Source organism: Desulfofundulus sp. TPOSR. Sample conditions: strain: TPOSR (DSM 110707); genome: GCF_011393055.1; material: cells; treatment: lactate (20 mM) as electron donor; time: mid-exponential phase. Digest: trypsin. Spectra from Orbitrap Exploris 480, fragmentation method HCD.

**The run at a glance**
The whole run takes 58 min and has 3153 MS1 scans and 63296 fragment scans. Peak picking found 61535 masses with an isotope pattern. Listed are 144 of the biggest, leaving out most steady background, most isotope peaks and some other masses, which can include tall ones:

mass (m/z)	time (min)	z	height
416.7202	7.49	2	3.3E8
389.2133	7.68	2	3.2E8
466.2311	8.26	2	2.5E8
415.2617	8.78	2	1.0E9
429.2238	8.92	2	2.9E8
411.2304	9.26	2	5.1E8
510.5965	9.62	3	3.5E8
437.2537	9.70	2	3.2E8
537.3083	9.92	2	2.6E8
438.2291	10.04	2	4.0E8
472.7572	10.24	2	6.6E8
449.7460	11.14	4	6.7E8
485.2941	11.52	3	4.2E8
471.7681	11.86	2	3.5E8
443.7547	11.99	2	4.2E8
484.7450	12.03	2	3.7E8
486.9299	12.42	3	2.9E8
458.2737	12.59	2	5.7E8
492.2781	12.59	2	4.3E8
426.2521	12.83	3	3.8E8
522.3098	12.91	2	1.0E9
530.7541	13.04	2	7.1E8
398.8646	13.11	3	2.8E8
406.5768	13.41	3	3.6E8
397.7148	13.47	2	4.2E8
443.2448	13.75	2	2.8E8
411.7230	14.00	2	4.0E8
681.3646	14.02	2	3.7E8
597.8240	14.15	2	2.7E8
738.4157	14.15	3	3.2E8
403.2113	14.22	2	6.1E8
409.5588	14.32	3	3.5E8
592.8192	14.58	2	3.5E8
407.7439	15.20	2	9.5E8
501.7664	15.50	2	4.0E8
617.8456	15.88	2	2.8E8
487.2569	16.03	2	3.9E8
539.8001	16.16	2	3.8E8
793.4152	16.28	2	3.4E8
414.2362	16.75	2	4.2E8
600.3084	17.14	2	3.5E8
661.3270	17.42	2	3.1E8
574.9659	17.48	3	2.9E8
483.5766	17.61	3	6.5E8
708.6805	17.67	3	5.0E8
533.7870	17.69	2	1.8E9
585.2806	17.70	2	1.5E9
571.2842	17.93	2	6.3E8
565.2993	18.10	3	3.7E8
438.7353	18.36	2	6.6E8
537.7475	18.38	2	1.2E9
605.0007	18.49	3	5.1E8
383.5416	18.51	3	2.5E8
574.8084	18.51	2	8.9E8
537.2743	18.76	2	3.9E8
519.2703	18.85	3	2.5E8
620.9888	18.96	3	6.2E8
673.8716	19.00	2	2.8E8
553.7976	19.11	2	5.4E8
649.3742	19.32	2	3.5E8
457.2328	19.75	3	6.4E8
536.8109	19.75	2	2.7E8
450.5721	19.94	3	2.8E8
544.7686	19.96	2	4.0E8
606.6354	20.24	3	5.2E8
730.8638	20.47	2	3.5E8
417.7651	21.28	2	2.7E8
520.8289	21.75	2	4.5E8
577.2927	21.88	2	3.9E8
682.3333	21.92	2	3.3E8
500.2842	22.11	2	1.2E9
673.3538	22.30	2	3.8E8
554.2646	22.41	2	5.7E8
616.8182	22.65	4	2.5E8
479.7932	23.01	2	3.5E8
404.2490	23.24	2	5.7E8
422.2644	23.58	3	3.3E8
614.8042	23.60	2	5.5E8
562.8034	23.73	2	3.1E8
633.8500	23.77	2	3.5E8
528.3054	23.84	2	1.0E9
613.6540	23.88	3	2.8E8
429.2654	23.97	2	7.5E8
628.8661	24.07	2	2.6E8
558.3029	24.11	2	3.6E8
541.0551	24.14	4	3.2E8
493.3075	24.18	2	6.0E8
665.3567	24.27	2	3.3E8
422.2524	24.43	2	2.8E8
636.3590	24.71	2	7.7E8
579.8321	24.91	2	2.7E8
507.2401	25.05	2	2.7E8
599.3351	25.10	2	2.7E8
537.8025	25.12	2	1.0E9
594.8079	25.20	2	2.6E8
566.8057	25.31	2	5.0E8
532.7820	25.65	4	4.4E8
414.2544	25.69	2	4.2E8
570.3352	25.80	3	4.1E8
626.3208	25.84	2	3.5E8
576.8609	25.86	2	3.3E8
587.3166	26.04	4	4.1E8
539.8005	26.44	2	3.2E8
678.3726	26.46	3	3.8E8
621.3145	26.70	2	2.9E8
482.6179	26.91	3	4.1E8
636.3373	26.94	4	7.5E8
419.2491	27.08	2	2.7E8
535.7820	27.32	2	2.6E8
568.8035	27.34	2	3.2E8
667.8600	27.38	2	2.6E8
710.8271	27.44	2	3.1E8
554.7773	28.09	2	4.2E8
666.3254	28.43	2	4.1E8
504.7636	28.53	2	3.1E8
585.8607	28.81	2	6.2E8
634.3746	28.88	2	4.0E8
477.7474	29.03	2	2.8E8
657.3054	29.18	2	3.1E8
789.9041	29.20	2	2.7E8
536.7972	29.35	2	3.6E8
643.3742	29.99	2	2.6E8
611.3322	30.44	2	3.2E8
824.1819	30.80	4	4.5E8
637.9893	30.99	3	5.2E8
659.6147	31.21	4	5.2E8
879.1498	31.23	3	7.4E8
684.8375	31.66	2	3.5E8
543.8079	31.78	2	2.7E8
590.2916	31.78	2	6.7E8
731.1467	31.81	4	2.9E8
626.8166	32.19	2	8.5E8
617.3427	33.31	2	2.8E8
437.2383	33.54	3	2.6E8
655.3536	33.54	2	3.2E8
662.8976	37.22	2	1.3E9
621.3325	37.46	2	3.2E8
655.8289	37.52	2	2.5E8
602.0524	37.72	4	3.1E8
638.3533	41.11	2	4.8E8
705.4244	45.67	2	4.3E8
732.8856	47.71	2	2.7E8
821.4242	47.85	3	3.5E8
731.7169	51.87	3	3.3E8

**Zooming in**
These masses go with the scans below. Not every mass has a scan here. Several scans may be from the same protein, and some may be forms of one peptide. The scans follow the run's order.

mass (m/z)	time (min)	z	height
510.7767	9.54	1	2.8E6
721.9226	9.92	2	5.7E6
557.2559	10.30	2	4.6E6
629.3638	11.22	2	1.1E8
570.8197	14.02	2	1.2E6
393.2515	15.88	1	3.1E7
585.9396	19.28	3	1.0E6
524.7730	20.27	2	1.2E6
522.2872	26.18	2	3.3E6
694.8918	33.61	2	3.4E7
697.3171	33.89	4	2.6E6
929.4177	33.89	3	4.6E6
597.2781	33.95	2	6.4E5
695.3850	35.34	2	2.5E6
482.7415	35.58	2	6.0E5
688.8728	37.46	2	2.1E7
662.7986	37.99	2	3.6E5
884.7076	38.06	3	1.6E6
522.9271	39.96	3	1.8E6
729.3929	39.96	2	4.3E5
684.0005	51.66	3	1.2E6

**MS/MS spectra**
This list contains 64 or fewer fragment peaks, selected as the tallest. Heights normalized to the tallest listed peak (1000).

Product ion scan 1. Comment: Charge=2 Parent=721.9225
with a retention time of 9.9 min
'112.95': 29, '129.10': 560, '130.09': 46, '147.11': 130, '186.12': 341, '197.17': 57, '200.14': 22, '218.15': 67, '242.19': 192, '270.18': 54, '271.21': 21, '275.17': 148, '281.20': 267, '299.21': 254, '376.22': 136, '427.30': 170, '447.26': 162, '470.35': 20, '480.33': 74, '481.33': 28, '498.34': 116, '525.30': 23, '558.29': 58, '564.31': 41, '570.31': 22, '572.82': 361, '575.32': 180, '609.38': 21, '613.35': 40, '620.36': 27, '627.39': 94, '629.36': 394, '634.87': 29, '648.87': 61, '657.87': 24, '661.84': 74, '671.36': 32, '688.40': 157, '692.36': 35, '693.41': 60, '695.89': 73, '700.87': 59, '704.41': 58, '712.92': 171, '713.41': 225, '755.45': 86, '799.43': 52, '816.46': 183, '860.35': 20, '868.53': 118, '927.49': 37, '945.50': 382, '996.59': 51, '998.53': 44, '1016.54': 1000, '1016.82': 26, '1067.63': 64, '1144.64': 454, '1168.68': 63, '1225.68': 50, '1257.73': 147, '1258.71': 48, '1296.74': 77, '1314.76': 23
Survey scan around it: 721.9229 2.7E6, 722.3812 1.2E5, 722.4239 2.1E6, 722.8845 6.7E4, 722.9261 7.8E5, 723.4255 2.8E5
Likeliest peptide: GKLKAEQIQATGAK (very strong)
From: Fe-S oxidoreductase (SAMN02745219_02671, A0A1M6JQL7, Desulfofundulus thermosubterraneus)
Ions assigned: y10 = 1016.54, y1-H2O = 129.10, y11 = 1144.64, y12(2+) = 629.36, y9 = 945.50, y11(2+) = 572.82, b2 = 186.12, b3-H2O = 281.20, b3 = 299.21, precursor-NH3(2+) = 713.41, int KL = 242.19, y8 = 816.46, y6 = 575.32, precursor-H2O(2+) = 712.92, b4 = 427.30, y5 = 447.26, y7 = 688.40, y3 = 275.17, y12 = 1257.73, y4 = 376.22, y1 = 147.11, b8 = 868.53, b5 = 498.34, b6 = 627.39, b7 = 755.45, b13 = 1296.74, b5-H2O = 480.33, y2 = 218.15, b10 = 1067.63, b11 = 1168.68, b13(2+) = 648.87, y13(2+) = 693.41, y6-NH3 = 558.29, y8-NH3 = 799.43, b9 = 996.59, b12 = 1225.68, y1-NH3 = 130.09, y10-H2O = 998.53, y11-NH3(2+) = 564.31, b12(2+) = 613.35, y9-H2O = 927.49, y12-H2O(2+) = 620.36, y2-H2O = 200.14, a3 = 271.21, b6-H2O = 609.38, a5 = 470.35

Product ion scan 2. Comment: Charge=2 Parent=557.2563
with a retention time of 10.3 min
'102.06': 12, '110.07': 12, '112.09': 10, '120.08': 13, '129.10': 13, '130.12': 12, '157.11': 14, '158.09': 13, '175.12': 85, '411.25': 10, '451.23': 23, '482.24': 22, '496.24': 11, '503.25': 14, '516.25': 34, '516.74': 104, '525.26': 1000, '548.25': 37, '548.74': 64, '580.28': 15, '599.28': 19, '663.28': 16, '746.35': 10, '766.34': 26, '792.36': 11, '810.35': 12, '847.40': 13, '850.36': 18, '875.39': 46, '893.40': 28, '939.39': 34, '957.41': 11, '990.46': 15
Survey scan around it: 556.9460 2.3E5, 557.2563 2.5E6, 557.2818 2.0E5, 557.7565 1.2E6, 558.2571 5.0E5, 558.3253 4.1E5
Likeliest peptide: RTM[Oxidation]EEFER (very strong)
From: Fe-S oxidoreductase (SAMN02745219_02671, A0A1M6JQL7, Desulfofundulus thermosubterraneus)
Ions assigned: precursor-CH4SO(2+) = 525.26, y1 = 175.12, precursor-NH3(2+) = 548.74, b7-CH4SO = 875.39, precursor-H2O(2+) = 548.25, b7 = 939.39, y7-CH4SO = 893.40, y3 = 451.23, b5-CH4SO = 599.28, b5 = 663.28, y4 = 580.28, y1-H2O = 157.11, y1-NH3 = 158.09, imm(F) = 120.08, imm(E) = 102.06, b6 = 810.35, y6-CH4SO = 792.36, y7 = 957.41, b6-CH4SO = 746.35, imm(R-NH3) = 112.09

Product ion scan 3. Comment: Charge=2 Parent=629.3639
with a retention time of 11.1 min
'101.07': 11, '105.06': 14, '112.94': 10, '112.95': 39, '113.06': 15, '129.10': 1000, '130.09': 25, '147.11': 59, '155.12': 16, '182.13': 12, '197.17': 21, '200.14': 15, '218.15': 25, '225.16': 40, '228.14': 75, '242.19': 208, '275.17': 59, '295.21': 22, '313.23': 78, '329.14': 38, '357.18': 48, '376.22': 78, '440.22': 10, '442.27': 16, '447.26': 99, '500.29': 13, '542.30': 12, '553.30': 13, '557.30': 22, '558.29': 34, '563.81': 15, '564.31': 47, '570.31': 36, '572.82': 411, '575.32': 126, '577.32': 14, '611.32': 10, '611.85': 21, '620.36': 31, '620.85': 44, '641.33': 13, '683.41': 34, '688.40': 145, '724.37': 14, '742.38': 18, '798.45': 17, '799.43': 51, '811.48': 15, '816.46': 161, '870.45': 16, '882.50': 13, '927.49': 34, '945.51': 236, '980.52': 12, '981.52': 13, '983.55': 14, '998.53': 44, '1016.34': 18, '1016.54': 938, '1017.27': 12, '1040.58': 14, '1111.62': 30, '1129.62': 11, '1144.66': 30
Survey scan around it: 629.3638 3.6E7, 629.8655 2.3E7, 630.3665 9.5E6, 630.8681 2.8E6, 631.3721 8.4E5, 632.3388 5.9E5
Against scan 1, this peptide measures about 185.12 Da lighter. The peaks in common include scan 1's y4, y5, y6, y7, y8, y9, y10 and y11(2+). Moved by the same mass: that scan's b4 to 242.19 (b2 here), b5 to 313.23 (b3 here), b8 to 683.41 (b6 here), b10 to 882.50 (b8 here), b11 to 983.55 (b9 here).
Likeliest peptide: LKAEQIQATGAK (very strong)
From: Fe-S oxidoreductase (SAMN02745219_02671, A0A1M6JQL7, Desulfofundulus thermosubterraneus)
Ions assigned: y1-H2O = 129.10, y10 = 1016.54, y11(2+) = 572.82, y9 = 945.51, b2 = 242.19, y8 = 816.46, y7 = 688.40, y6 = 575.32, y5 = 447.26, b3 = 313.23, y4 = 376.22, y1 = 147.11, y3 = 275.17, y8-NH3 = 799.43, y11-NH3(2+) = 564.31, precursor-NH3(2+) = 620.85, y10-H2O = 998.53, b2-NH3 = 225.16, int AEQ = 329.14, y6-NH3 = 558.29, b6 = 683.41, y9-H2O = 927.49, precursor-H2O(2+) = 620.36, b11 = 1111.62, y1-NH3 = 130.09, y2 = 218.15, b3-H2O = 295.21, y6-H2O = 557.30, y8-H2O = 798.45, y2-H2O = 200.14, y11-H2O(2+) = 563.81, b10 = 1040.58, b9 = 983.55, b5-NH3 = 553.30, b8 = 882.50, imm(Q) = 101.07

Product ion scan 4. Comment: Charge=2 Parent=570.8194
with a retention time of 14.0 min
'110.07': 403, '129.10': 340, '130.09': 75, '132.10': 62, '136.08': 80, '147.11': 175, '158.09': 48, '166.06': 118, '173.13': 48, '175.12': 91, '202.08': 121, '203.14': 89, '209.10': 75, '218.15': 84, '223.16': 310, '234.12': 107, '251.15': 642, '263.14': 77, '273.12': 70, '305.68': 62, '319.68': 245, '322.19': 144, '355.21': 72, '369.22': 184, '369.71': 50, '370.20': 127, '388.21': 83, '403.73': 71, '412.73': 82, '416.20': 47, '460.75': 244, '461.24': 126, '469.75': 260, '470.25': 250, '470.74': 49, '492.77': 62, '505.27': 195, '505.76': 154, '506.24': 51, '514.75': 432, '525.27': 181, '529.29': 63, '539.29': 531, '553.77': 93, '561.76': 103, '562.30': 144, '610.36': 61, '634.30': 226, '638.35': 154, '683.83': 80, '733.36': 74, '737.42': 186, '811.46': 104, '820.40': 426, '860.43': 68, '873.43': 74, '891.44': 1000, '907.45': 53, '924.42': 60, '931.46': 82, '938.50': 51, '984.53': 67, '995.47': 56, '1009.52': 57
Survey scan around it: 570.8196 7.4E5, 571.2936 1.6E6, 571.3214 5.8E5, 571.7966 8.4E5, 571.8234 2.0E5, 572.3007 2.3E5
Likeliest peptide: HIHHLVSNAL (very strong)
From: Fe-S oxidoreductase (SAMN02745219_02671, A0A1M6JQL7, Desulfofundulus thermosubterraneus)
Ions assigned: b2 = 251.15, imm(H) = 110.07, a2 = 223.16, b8(2+) = 469.75, b5(2+) = 319.68, b8-H2O(2+) = 460.75, b9(2+) = 505.27, b6 = 737.42, b6(2+) = 369.22, b4 = 525.27, b5 = 638.35, precursor-NH3(2+) = 562.30, b3-H2O = 370.20, b8-NH3(2+) = 461.24, y2 = 203.14, b3 = 388.21, b7(2+) = 412.73, b7-H2O(2+) = 403.73, int SNA = 273.12, y1 = 132.10, a5 = 610.36, b9 = 1009.52, b8 = 938.50

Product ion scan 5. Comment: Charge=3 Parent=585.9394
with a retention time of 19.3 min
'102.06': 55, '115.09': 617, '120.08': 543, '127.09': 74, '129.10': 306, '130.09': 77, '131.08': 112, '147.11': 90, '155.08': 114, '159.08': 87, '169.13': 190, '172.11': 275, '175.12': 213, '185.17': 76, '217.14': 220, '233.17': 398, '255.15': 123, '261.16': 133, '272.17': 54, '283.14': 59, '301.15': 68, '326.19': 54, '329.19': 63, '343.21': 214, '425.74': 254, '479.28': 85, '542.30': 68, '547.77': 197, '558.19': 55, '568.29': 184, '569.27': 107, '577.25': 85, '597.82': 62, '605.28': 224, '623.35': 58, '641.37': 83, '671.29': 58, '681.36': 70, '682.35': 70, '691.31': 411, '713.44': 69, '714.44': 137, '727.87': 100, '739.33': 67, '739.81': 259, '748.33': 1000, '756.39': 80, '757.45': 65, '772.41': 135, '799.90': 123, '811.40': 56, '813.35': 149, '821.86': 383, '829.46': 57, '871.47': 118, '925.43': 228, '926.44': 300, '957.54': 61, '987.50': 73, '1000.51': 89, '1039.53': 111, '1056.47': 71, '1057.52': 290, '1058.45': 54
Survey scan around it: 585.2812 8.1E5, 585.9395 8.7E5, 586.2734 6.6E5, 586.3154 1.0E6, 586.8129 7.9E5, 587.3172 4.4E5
Likeliest peptide: LFNGDDEDSTTMVRR (very strong)
From: Fe-S oxidoreductase (SAMN02745219_02671, A0A1M6JQL7, Desulfofundulus thermosubterraneus)
Ions assigned: y13(2+) = 748.33, imm(F) = 120.08, y12(2+) = 691.31, a2 = 233.17, y14(2+) = 821.86, y13-NH3(2+) = 739.81, y7(2+) = 425.74, y10(2+) = 605.28, y1 = 175.12, y9(2+) = 547.77, y14-NH3(2+) = 813.35, b2 = 261.16, y13-H2O(2+) = 739.33, imm(E) = 102.06

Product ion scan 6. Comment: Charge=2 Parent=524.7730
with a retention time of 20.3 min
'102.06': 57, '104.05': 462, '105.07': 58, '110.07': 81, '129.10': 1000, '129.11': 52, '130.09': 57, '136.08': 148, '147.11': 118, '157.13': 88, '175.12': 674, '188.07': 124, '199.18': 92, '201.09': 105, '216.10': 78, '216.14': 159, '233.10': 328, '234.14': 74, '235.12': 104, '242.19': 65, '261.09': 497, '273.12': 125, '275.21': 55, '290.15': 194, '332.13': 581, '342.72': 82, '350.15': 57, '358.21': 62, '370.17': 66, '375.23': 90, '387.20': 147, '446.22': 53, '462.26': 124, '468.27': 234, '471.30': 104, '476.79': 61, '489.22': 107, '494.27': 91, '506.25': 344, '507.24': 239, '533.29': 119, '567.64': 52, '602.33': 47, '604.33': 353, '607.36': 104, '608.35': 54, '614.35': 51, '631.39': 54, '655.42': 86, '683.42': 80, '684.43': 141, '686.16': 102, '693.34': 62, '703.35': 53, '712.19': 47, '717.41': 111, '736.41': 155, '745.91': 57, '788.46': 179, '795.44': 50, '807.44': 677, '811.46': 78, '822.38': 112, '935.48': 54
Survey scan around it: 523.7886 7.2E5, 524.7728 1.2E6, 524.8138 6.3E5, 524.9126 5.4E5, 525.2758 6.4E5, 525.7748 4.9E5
Likeliest peptide: MEAIAASKLD (very strong)
From: a variant or close relative of Fe-S oxidoreductase (SAMN02745219_02671, A0A1M6JQL7, Desulfofundulus thermosubterraneus)
Ions assigned: b3 = 332.13, b2 = 261.09, imm(M) = 104.05, y6 = 604.33, a2 = 233.10, y8 = 788.46, y4 = 462.26, y5 = 533.29, y7 = 717.41, y3 = 375.23, int AASK = 358.21, imm(E) = 102.06

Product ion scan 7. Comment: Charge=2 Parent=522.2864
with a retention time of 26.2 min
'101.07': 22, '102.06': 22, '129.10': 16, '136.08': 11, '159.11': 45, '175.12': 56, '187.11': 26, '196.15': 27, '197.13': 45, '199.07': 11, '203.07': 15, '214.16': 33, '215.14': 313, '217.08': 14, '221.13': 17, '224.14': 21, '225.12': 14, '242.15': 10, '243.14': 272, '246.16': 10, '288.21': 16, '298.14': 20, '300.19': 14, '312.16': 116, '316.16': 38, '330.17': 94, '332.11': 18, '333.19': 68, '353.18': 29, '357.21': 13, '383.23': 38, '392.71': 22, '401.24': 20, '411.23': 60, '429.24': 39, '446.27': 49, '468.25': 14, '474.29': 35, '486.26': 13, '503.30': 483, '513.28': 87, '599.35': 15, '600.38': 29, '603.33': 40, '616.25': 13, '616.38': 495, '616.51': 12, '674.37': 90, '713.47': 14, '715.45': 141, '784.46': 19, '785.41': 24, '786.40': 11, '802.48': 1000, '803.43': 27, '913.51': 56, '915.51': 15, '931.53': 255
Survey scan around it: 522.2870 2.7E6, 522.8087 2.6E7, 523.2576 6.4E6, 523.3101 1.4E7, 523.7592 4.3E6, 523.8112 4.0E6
Likeliest peptide: QLQAEWIR (strong)
From: Fe-S oxidoreductase (SAMN02745219_02671, A0A1M6JQL7, Desulfofundulus thermosubterraneus)
Ions assigned: y5 = 674.37, precursor-H2O(2+) = 513.28, y1 = 175.12, y4 = 603.33, y3 = 474.29, a2 = 214.16, b3-NH3 = 353.18, imm(E) = 102.06, a1 = 101.07, y6-H2O(2+) = 392.71, b2-H2O = 224.14, y2 = 288.21, y7 = 915.51, b2-NH3 = 225.12, b2 = 242.15

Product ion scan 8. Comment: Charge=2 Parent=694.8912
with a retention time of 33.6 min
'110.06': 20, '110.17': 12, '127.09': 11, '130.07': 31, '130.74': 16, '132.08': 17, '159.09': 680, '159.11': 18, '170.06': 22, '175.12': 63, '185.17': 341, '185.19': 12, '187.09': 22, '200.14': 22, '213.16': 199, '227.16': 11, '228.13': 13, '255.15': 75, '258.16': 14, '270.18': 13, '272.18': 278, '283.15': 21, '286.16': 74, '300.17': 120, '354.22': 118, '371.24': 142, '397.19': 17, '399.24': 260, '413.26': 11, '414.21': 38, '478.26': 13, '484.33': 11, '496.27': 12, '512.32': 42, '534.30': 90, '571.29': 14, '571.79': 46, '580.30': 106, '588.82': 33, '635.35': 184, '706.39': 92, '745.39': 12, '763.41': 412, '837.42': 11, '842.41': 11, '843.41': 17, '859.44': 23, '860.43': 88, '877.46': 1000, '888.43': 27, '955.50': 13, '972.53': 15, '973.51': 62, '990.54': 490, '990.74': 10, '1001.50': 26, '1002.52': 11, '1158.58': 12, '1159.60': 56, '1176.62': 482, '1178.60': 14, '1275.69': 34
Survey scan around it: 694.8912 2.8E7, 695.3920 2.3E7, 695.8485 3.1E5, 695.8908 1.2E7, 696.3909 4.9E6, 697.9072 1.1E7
Likeliest peptide: IVWLNGATYPVR (very strong)
From: Fe-S oxidoreductase (SAMN02745219_02671, A0A1M6JQL7, Desulfofundulus thermosubterraneus)
Ions assigned: y8 = 877.46, imm(W) = 159.09, y9 = 990.54, y10 = 1176.62, y7 = 763.41, a2 = 185.17, int WL-CO = 272.18, b3 = 399.24, b2 = 213.16, y5 = 635.35, y3 = 371.24, int WL = 300.17, y3-NH3 = 354.22, y10-NH3(2+) = 580.30, y6 = 706.39, y4 = 534.30, y8-NH3 = 860.43, int VW = 286.16, y1 = 175.12, y9-NH3 = 973.51, y10-NH3 = 1159.60, b4 = 512.32, int WLN = 414.21, y11 = 1275.69, y10(2+) = 588.82, y8-H2O = 859.44, y9-H2O = 972.53, int VW-CO = 258.16, int LN = 228.13, a4 = 484.33

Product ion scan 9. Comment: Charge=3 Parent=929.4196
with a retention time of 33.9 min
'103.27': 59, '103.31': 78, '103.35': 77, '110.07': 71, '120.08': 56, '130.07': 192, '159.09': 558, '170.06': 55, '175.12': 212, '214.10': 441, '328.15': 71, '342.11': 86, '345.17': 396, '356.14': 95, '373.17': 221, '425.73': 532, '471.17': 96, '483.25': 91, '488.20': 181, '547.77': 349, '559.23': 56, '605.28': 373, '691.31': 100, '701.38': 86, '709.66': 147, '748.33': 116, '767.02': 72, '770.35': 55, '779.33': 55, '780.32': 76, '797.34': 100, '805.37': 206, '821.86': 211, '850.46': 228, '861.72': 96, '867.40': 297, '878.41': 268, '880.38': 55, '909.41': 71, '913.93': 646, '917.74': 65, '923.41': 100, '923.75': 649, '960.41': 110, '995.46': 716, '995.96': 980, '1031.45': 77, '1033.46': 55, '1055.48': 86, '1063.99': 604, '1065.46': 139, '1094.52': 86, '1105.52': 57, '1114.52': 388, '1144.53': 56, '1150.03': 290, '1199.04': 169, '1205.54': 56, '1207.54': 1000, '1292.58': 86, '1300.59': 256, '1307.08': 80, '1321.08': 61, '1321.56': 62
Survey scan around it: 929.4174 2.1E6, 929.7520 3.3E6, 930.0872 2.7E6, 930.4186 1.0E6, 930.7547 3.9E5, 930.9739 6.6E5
Compared with scan 5, the neutral mass is about 1030.44 Da heavier. The peaks in common include that scan's y1, y7(2+), y9(2+), y10(2+), y12(2+), y13(2+) and y14(2+).
Likeliest peptide: WWDATHYALFNGDDEDSTTMVRR (very strong)
From: Fe-S oxidoreductase (SAMN02745219_02671, A0A1M6JQL7, Desulfofundulus thermosubterraneus)
Ions assigned: y21(2+) = 1207.54, y17(2+) iso1 = 995.96, y17(2+) = 995.46, precursor-NH3(3+) = 923.75, y16(2+) = 913.93, y18(2+) = 1063.99, imm(W) = 159.09, y7(2+) = 425.73, a2 = 345.17, y19(2+) = 1114.52, y10(2+) = 605.28, y9(2+) = 547.77, y22(3+) = 867.40, y20(2+) = 1150.03, y15(2+) = 878.41, y22(2+) = 1300.59, y7 = 850.46, b2 = 373.17, y1 = 175.12, y14(2+) = 821.86, y21(3+) = 805.37, b3 = 488.20, y21-NH3(2+) = 1199.04, y13(2+) = 748.33, b7 = 960.41, precursor-H2O(3+) = 923.41, y12(2+) = 691.31, b6 = 797.34, y8(2+) = 483.25, y18-NH3(2+) = 1055.48, y9 = 1094.52, b8 = 1031.45, y20(3+) = 767.02, imm(H) = 110.07, y19-H2O(2+) = 1105.52, b9 = 1144.53, imm(F) = 120.08, b4 = 559.23, b6-H2O = 779.33

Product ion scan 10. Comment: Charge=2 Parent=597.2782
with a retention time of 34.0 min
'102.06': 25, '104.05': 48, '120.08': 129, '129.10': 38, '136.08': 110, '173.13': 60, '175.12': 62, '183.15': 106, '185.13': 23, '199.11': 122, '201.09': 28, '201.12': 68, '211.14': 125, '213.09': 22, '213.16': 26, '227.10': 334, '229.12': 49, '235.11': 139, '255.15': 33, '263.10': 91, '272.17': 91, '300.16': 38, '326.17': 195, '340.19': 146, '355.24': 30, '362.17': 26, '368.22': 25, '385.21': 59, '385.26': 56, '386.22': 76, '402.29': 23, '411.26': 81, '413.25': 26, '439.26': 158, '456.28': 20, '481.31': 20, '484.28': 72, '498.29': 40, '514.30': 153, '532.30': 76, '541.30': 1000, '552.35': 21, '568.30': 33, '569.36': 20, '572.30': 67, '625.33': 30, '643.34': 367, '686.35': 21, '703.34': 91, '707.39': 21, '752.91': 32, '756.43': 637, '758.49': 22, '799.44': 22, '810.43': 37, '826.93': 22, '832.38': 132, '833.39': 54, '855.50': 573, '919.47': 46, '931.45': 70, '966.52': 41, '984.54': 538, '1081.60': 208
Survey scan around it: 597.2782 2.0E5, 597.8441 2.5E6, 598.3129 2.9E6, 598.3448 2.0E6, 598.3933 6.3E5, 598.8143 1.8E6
Likeliest peptide: DFVEMWPNR (moderate); DFVEMWNPR (very weak)
The peaks leave doubt about the order of one residue pair.
From: Fe-S oxidoreductase (SAMN02745219_02671, A0A1M6JQL7, Desulfofundulus thermosubterraneus), if the peptide is right
Ions assigned for the leading candidate: a2 = 235.11, y6 = 832.38, imm(F) = 120.08, y5 = 703.34, b2 = 263.10, y3 = 386.22, y7 = 931.45, y4 = 572.30, y1 = 175.12, imm(M) = 104.05, b3 = 362.17, imm(E) = 102.06

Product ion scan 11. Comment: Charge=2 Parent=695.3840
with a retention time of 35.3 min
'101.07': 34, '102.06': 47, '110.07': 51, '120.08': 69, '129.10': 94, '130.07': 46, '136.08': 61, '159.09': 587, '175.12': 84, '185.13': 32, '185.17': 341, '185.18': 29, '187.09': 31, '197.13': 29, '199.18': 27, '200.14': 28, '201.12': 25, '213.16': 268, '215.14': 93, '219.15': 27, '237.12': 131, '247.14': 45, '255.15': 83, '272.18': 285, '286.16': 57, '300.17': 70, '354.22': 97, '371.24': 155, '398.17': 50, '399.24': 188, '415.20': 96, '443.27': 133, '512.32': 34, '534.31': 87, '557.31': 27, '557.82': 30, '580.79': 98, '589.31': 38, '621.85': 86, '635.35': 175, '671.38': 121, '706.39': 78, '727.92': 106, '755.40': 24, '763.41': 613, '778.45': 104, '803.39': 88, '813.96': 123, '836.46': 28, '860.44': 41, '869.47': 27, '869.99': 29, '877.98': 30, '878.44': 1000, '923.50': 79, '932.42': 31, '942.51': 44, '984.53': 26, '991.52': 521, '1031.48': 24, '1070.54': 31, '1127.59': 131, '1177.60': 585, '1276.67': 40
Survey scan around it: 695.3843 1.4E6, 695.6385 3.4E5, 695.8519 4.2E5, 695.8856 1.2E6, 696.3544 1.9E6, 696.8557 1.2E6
Compared with scan 8, the neutral mass is about 0.99 Da heavier. Shared peaks include that scan's b3, b4, y1, y3, y4, y5, y6 and y7. Moved by the same mass, divided by the ion's charge: scan 8's y8 to 878.44, y9 to 991.52, y10 to 1177.60, y10(2+) to 589.31, y11 to 1276.67.
Likeliest peptide: IVWLN[Deamidated]GATYPVR (very strong)
From: Fe-S oxidoreductase (SAMN02745219_02671, A0A1M6JQL7, Desulfofundulus thermosubterraneus)
Ions assigned: y8 = 878.44, y7 = 763.41, imm(W) = 159.09, y10 = 1177.60, y9 = 991.52, a2 = 185.17, int WL-CO = 272.18, b2 = 213.16, b3 = 399.24, y5 = 635.35, y3 = 371.24, y10-NH3(2+) = 580.79, y3-NH3 = 354.22, int WLN[Deamidated] = 415.20, y4 = 534.31, y1 = 175.12, y6 = 706.39, int WL = 300.17, imm(Y) = 136.08, int VW = 286.16, y8-H2O = 860.44, y11 = 1276.67, y10(2+) = 589.31, b4 = 512.32, int PV = 197.13, b7 = 755.40

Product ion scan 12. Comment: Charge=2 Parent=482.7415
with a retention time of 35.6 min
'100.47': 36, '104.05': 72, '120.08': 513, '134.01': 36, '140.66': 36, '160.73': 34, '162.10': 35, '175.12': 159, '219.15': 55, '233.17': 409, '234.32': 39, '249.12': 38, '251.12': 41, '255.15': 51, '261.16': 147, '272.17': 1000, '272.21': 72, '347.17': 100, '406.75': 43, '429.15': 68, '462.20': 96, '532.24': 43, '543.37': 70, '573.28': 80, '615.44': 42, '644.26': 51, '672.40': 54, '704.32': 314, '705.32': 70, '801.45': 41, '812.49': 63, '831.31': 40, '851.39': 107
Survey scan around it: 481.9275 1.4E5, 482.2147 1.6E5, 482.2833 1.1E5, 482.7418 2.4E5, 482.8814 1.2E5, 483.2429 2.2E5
Likeliest peptide: LFMWDPR (very strong)
From: Fe-S oxidoreductase (SAMN02745219_02671, A0A1M6JQL7, Desulfofundulus thermosubterraneus)
Ions assigned: y2 = 272.17, imm(F) = 120.08, a2 = 233.17, y5 = 704.32, y1 = 175.12, b2 = 261.16, y6 = 851.39, y4 = 573.28, imm(M) = 104.05, y2-NH3 = 255.15

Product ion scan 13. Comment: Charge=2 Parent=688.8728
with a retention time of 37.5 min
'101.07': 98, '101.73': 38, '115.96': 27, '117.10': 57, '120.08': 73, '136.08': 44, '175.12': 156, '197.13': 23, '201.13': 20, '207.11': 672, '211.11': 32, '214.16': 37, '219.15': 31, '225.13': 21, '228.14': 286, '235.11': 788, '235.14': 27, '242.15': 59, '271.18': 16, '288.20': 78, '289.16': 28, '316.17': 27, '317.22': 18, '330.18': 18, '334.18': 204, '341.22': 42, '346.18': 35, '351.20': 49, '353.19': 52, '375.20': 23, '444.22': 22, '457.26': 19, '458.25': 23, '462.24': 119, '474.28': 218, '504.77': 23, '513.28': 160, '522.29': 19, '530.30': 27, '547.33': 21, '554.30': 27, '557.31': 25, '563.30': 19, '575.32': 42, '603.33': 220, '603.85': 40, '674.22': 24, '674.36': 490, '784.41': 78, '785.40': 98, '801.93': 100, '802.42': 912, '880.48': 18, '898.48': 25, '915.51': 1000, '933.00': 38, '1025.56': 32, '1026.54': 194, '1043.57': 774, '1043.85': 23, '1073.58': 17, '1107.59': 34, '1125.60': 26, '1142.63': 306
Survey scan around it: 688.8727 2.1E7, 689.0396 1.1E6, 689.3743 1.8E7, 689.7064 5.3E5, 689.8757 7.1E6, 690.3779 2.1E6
Compared with scan 7, the neutral mass is about 333.17 Da heavier. Shared peaks include that scan's y1, y2, y3, y4, y5 and y7. Moved by the same mass: that scan's b2 to 575.32 (b5 here).
Likeliest peptide: SFVQLQAEWIR (very strong)
From: Fe-S oxidoreductase (SAMN02745219_02671, A0A1M6JQL7, Desulfofundulus thermosubterraneus)
Ions assigned: y7 = 915.51, y6 = 802.42, b2 = 235.11, y8 = 1043.57, a2 = 207.11, y5 = 674.36, y9 = 1142.63, int VQ = 228.14, y4 = 603.33, y3 = 474.28, b3 = 334.18, y8-NH3 = 1026.54, y8-H2O(2+) = 513.28, y1 = 175.12, b4 = 462.24, imm(Q) = 101.07, y6-NH3 = 785.40, y6-H2O = 784.41, y2 = 288.20, imm(F) = 120.08, int QL = 242.15, b5 = 575.32, int VQL = 341.22, int QL-CO = 214.16, y8-H2O = 1025.56, b3-H2O = 316.17, y9-NH3 = 1125.60, y7-NH3 = 898.48, b5-H2O = 557.31, int FVQ = 375.20, b4-H2O = 444.22, y8(2+) = 522.29, y9-NH3(2+) = 563.30, y3-NH3 = 457.26, y2-NH3 = 271.18

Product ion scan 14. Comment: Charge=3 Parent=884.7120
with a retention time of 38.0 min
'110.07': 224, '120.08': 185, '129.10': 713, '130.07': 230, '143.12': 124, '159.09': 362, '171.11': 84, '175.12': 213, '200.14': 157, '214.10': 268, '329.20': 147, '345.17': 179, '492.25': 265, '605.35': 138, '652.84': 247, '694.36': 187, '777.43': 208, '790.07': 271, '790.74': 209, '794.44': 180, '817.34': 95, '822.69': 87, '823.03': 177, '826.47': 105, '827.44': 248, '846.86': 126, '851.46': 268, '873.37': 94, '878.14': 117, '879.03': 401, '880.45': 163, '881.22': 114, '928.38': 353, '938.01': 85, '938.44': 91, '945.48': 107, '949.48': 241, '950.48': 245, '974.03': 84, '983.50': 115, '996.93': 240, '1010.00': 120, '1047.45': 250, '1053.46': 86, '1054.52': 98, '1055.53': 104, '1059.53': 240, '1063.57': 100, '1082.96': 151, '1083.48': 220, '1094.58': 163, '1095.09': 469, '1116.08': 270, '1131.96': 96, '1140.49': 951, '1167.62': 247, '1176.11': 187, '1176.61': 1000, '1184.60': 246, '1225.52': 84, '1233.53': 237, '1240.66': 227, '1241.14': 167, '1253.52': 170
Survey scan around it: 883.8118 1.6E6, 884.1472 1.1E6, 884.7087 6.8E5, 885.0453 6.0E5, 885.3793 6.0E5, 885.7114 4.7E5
Compared with scan 9, this peptide measures about 134.12 Da lighter. Shared peaks include scan 9's y1. Shifted by that mass, divided by the ion's charge: that scan's y16(2+) to 846.86 (y15(2+) here), y18(2+) to 996.93 (y17(2+) here), y19(2+) to 1047.45 (y18(2+) here), y20(2+) to 1082.96 (y19(2+) here), y21(2+) to 1140.49 (y20(2+) here).
Likeliest peptide: WWDATHYALFNGDDEDSTTMVR, carrying a sodium ion in place of a proton (+21.982 Da) at an undetermined site (strong)
From: Fe-S oxidoreductase (SAMN02745219_02671, A0A1M6JQL7, Desulfofundulus thermosubterraneus)
Ions assigned: y20(2+) = 1140.49, imm(W) = 159.09, y18(2+) = 1047.45, y17(2+) = 996.93, y21(2+) = 1233.53, imm(H) = 110.07, y1 = 175.12, y6 = 694.36, imm(F) = 120.08, a2 = 345.17, y21(3+) iso1 = 823.03, y19(2+) = 1082.96, y15(2+) = 846.86, y20-NH3(2+) = 1131.96, y8 = 938.44, y21(3+) = 822.69, y9 = 1053.46

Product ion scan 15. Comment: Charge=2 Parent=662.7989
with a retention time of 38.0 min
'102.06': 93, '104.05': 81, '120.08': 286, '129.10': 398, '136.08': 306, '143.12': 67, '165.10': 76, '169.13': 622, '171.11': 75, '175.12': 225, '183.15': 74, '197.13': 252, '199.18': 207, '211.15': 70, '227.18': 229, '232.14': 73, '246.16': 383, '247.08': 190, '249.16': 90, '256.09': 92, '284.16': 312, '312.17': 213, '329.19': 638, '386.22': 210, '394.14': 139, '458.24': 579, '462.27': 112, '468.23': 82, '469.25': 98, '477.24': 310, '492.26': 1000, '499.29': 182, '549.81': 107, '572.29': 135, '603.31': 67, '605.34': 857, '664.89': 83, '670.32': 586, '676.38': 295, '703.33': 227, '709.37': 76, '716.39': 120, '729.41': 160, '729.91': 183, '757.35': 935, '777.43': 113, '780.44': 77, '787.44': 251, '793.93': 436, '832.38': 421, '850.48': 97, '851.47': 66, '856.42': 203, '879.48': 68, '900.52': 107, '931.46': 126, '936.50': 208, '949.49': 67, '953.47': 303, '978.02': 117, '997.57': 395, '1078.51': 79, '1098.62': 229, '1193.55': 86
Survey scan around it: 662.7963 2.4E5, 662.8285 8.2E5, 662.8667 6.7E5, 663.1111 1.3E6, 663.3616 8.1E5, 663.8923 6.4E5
Likeliest peptide: MDFVEMWPNR (strong)
From: Fe-S oxidoreductase (SAMN02745219_02671, A0A1M6JQL7, Desulfofundulus thermosubterraneus)
Ions assigned: y6 = 832.38, imm(F) = 120.08, y5 = 703.33, y1 = 175.12, y3 = 386.22, b2 = 247.08, b3 = 394.14, y4 = 572.29, y7 = 931.46, imm(E) = 102.06, y9 = 1193.55, imm(M) = 104.05, y8 = 1078.51

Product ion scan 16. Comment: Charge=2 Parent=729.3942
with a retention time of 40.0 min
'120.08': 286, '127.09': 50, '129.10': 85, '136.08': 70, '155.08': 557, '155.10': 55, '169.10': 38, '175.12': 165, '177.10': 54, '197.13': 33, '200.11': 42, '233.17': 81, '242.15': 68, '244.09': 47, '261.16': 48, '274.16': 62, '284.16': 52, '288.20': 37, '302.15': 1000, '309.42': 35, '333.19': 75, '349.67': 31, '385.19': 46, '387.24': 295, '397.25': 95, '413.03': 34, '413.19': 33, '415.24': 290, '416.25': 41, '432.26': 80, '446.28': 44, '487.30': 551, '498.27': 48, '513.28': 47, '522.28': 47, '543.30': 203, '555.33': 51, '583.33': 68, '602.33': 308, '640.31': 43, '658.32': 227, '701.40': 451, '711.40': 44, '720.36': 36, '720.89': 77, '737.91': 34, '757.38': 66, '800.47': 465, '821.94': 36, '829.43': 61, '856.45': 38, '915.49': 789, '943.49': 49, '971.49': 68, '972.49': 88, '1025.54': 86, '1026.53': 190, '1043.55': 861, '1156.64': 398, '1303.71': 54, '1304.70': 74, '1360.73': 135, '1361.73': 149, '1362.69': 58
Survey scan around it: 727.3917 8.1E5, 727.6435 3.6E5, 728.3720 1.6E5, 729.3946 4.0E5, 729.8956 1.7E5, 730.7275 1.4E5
Likeliest peptide: PGFLQDVVDAQIR (very strong)
From: Fe-S oxidoreductase (SAMN02745219_02671, A0A1M6JQL7, Desulfofundulus thermosubterraneus)
Ions assigned: b3 = 302.15, y9 = 1043.55, y8 = 915.49, b2 = 155.08, y4 = 487.30, y7 = 800.47, y6 = 701.40, y10 = 1156.64, y5 = 602.33, a4 = 387.24, b4 = 415.24, imm(F) = 120.08, b6 = 658.32, b5 = 543.30, y9-NH3 = 1026.53, y1 = 175.12, y12 iso1 = 1361.73, y12 = 1360.73, y9-H2O = 1025.54, int FL-CO = 233.17, b9 = 971.49, int LQ = 242.15, b7 = 757.38, a3 = 274.16, y11 = 1303.71, a2 = 127.09, a9 = 943.49, int FL = 261.16, y9(2+) = 522.28, y9-H2O(2+) = 513.28, int QD = 244.09, b6-H2O = 640.31, int AQ = 200.11, b8 = 856.45, y2 = 288.20

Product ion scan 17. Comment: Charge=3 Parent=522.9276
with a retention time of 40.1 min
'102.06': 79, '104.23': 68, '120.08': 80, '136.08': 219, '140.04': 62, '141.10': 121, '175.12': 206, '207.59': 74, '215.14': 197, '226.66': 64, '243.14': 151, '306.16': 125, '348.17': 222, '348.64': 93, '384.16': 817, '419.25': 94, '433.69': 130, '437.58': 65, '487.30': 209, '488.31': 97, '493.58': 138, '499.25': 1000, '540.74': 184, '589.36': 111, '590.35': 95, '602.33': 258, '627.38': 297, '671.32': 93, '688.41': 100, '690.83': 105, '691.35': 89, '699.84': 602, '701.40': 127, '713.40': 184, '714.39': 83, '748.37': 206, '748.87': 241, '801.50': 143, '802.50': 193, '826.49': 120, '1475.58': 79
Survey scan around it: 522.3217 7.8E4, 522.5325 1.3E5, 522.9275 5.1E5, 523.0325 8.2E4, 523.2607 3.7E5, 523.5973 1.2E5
Compared with scan 16, this peptide measures about 108.99 Da heavier. The two peak together, so the shorter may have broken off the longer in the ion source. Recurring here: scan 16's y1, y4, y5 and y6.
Likeliest peptide: APGFLQDVVDAQIR with a calcium ion in place of two protons (+37.947 Da); the site is not settled (strong)
From: Fe-S oxidoreductase (SAMN02745219_02671, A0A1M6JQL7, Desulfofundulus thermosubterraneus)
Ions assigned: y13(3+) = 499.25, y12(2+) = 699.84, y5 = 602.33, y13(2+) iso1 = 748.87, y4 = 487.30, y1 = 175.12, y13(2+) = 748.37, y6 = 701.40, a2 = 141.10, y12-H2O(2+) = 690.83, y11(2+) = 671.32, imm(F) = 120.08

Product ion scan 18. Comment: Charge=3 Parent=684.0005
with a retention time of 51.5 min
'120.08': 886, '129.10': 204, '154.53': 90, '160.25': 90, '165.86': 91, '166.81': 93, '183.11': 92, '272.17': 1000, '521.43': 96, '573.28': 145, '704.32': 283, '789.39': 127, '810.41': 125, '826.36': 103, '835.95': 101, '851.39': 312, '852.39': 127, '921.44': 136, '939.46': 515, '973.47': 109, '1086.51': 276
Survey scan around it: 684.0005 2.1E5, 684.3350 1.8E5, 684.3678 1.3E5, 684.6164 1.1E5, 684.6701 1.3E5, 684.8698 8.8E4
Compared with scan 12, the neutral mass is about 1085.51 Da heavier. Shared peaks include that scan's y2, y4, y5 and y6.
Likeliest peptide: IPVDQEGAEFLFMWDPR (strong)
From: Fe-S oxidoreductase (SAMN02745219_02671, A0A1M6JQL7, Desulfofundulus thermosubterraneus)
Ions assigned: y2 = 272.17, imm(F) = 120.08, b9 = 939.46, y6 = 851.39, y5 = 704.32, b10 = 1086.51, y4 = 573.28, b9-H2O = 921.44, b8 = 810.41

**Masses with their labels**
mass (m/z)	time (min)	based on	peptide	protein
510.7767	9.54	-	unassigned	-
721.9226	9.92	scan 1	GKLKAEQIQATGAK	Fe-S oxidoreductase (A0A1M6JQL7)
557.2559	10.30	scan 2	RTM[Oxidation]EEFER	Fe-S oxidoreductase (A0A1M6JQL7)
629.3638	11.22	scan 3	LKAEQIQATGAK	Fe-S oxidoreductase (A0A1M6JQL7)
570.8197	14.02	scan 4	HIHHLVSNAL	Fe-S oxidoreductase (A0A1M6JQL7)
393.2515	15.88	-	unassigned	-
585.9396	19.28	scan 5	LFNGDDEDSTTMVRR	Fe-S oxidoreductase (A0A1M6JQL7)
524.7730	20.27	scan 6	MEAIAASKLD	a variant or close relative of Fe-S oxidoreductase (A0A1M6JQL7)
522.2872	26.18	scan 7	QLQAEWIR	Fe-S oxidoreductase (A0A1M6JQL7)
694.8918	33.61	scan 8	IVWLNGATYPVR	Fe-S oxidoreductase (A0A1M6JQL7)
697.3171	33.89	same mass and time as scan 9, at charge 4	WWDATHYALFNGDDEDSTTMVRR	Fe-S oxidoreductase (A0A1M6JQL7)
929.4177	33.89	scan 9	WWDATHYALFNGDDEDSTTMVRR	Fe-S oxidoreductase (A0A1M6JQL7)
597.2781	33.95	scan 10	DFVEMWPNR (uncertain)	Fe-S oxidoreductase (A0A1M6JQL7), if the peptide is right
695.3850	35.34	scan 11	IVWLN[Deamidated]GATYPVR	Fe-S oxidoreductase (A0A1M6JQL7)
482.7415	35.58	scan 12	LFMWDPR	Fe-S oxidoreductase (A0A1M6JQL7)
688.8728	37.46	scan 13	SFVQLQAEWIR	Fe-S oxidoreductase (A0A1M6JQL7)
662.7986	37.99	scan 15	MDFVEMWPNR	Fe-S oxidoreductase (A0A1M6JQL7)
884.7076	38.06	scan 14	WWDATHYALFNGDDEDSTTMVR + a sodium ion in place of a proton (+21.982 Da) (site open)	Fe-S oxidoreductase (A0A1M6JQL7)
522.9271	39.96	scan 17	APGFLQDVVDAQIR, carrying a calcium ion in place of two protons (+37.947 Da) at an undetermined site	Fe-S oxidoreductase (A0A1M6JQL7)
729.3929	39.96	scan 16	PGFLQDVVDAQIR	Fe-S oxidoreductase (A0A1M6JQL7)
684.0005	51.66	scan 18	IPVDQEGAEFLFMWDPR	Fe-S oxidoreductase (A0A1M6JQL7)

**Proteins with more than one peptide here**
- Scans 1, 2, 3, 4, 5, 6, 7, 8, 9, 11, 12, 13, 14, 15, 16, 17 and 18: 16 peptides of Fe-S oxidoreductase (SAMN02745219_02671, A0A1M6JQL7, Desulfofundulus thermosubterraneus) or of its close relatives. Scan 10 may belong here too.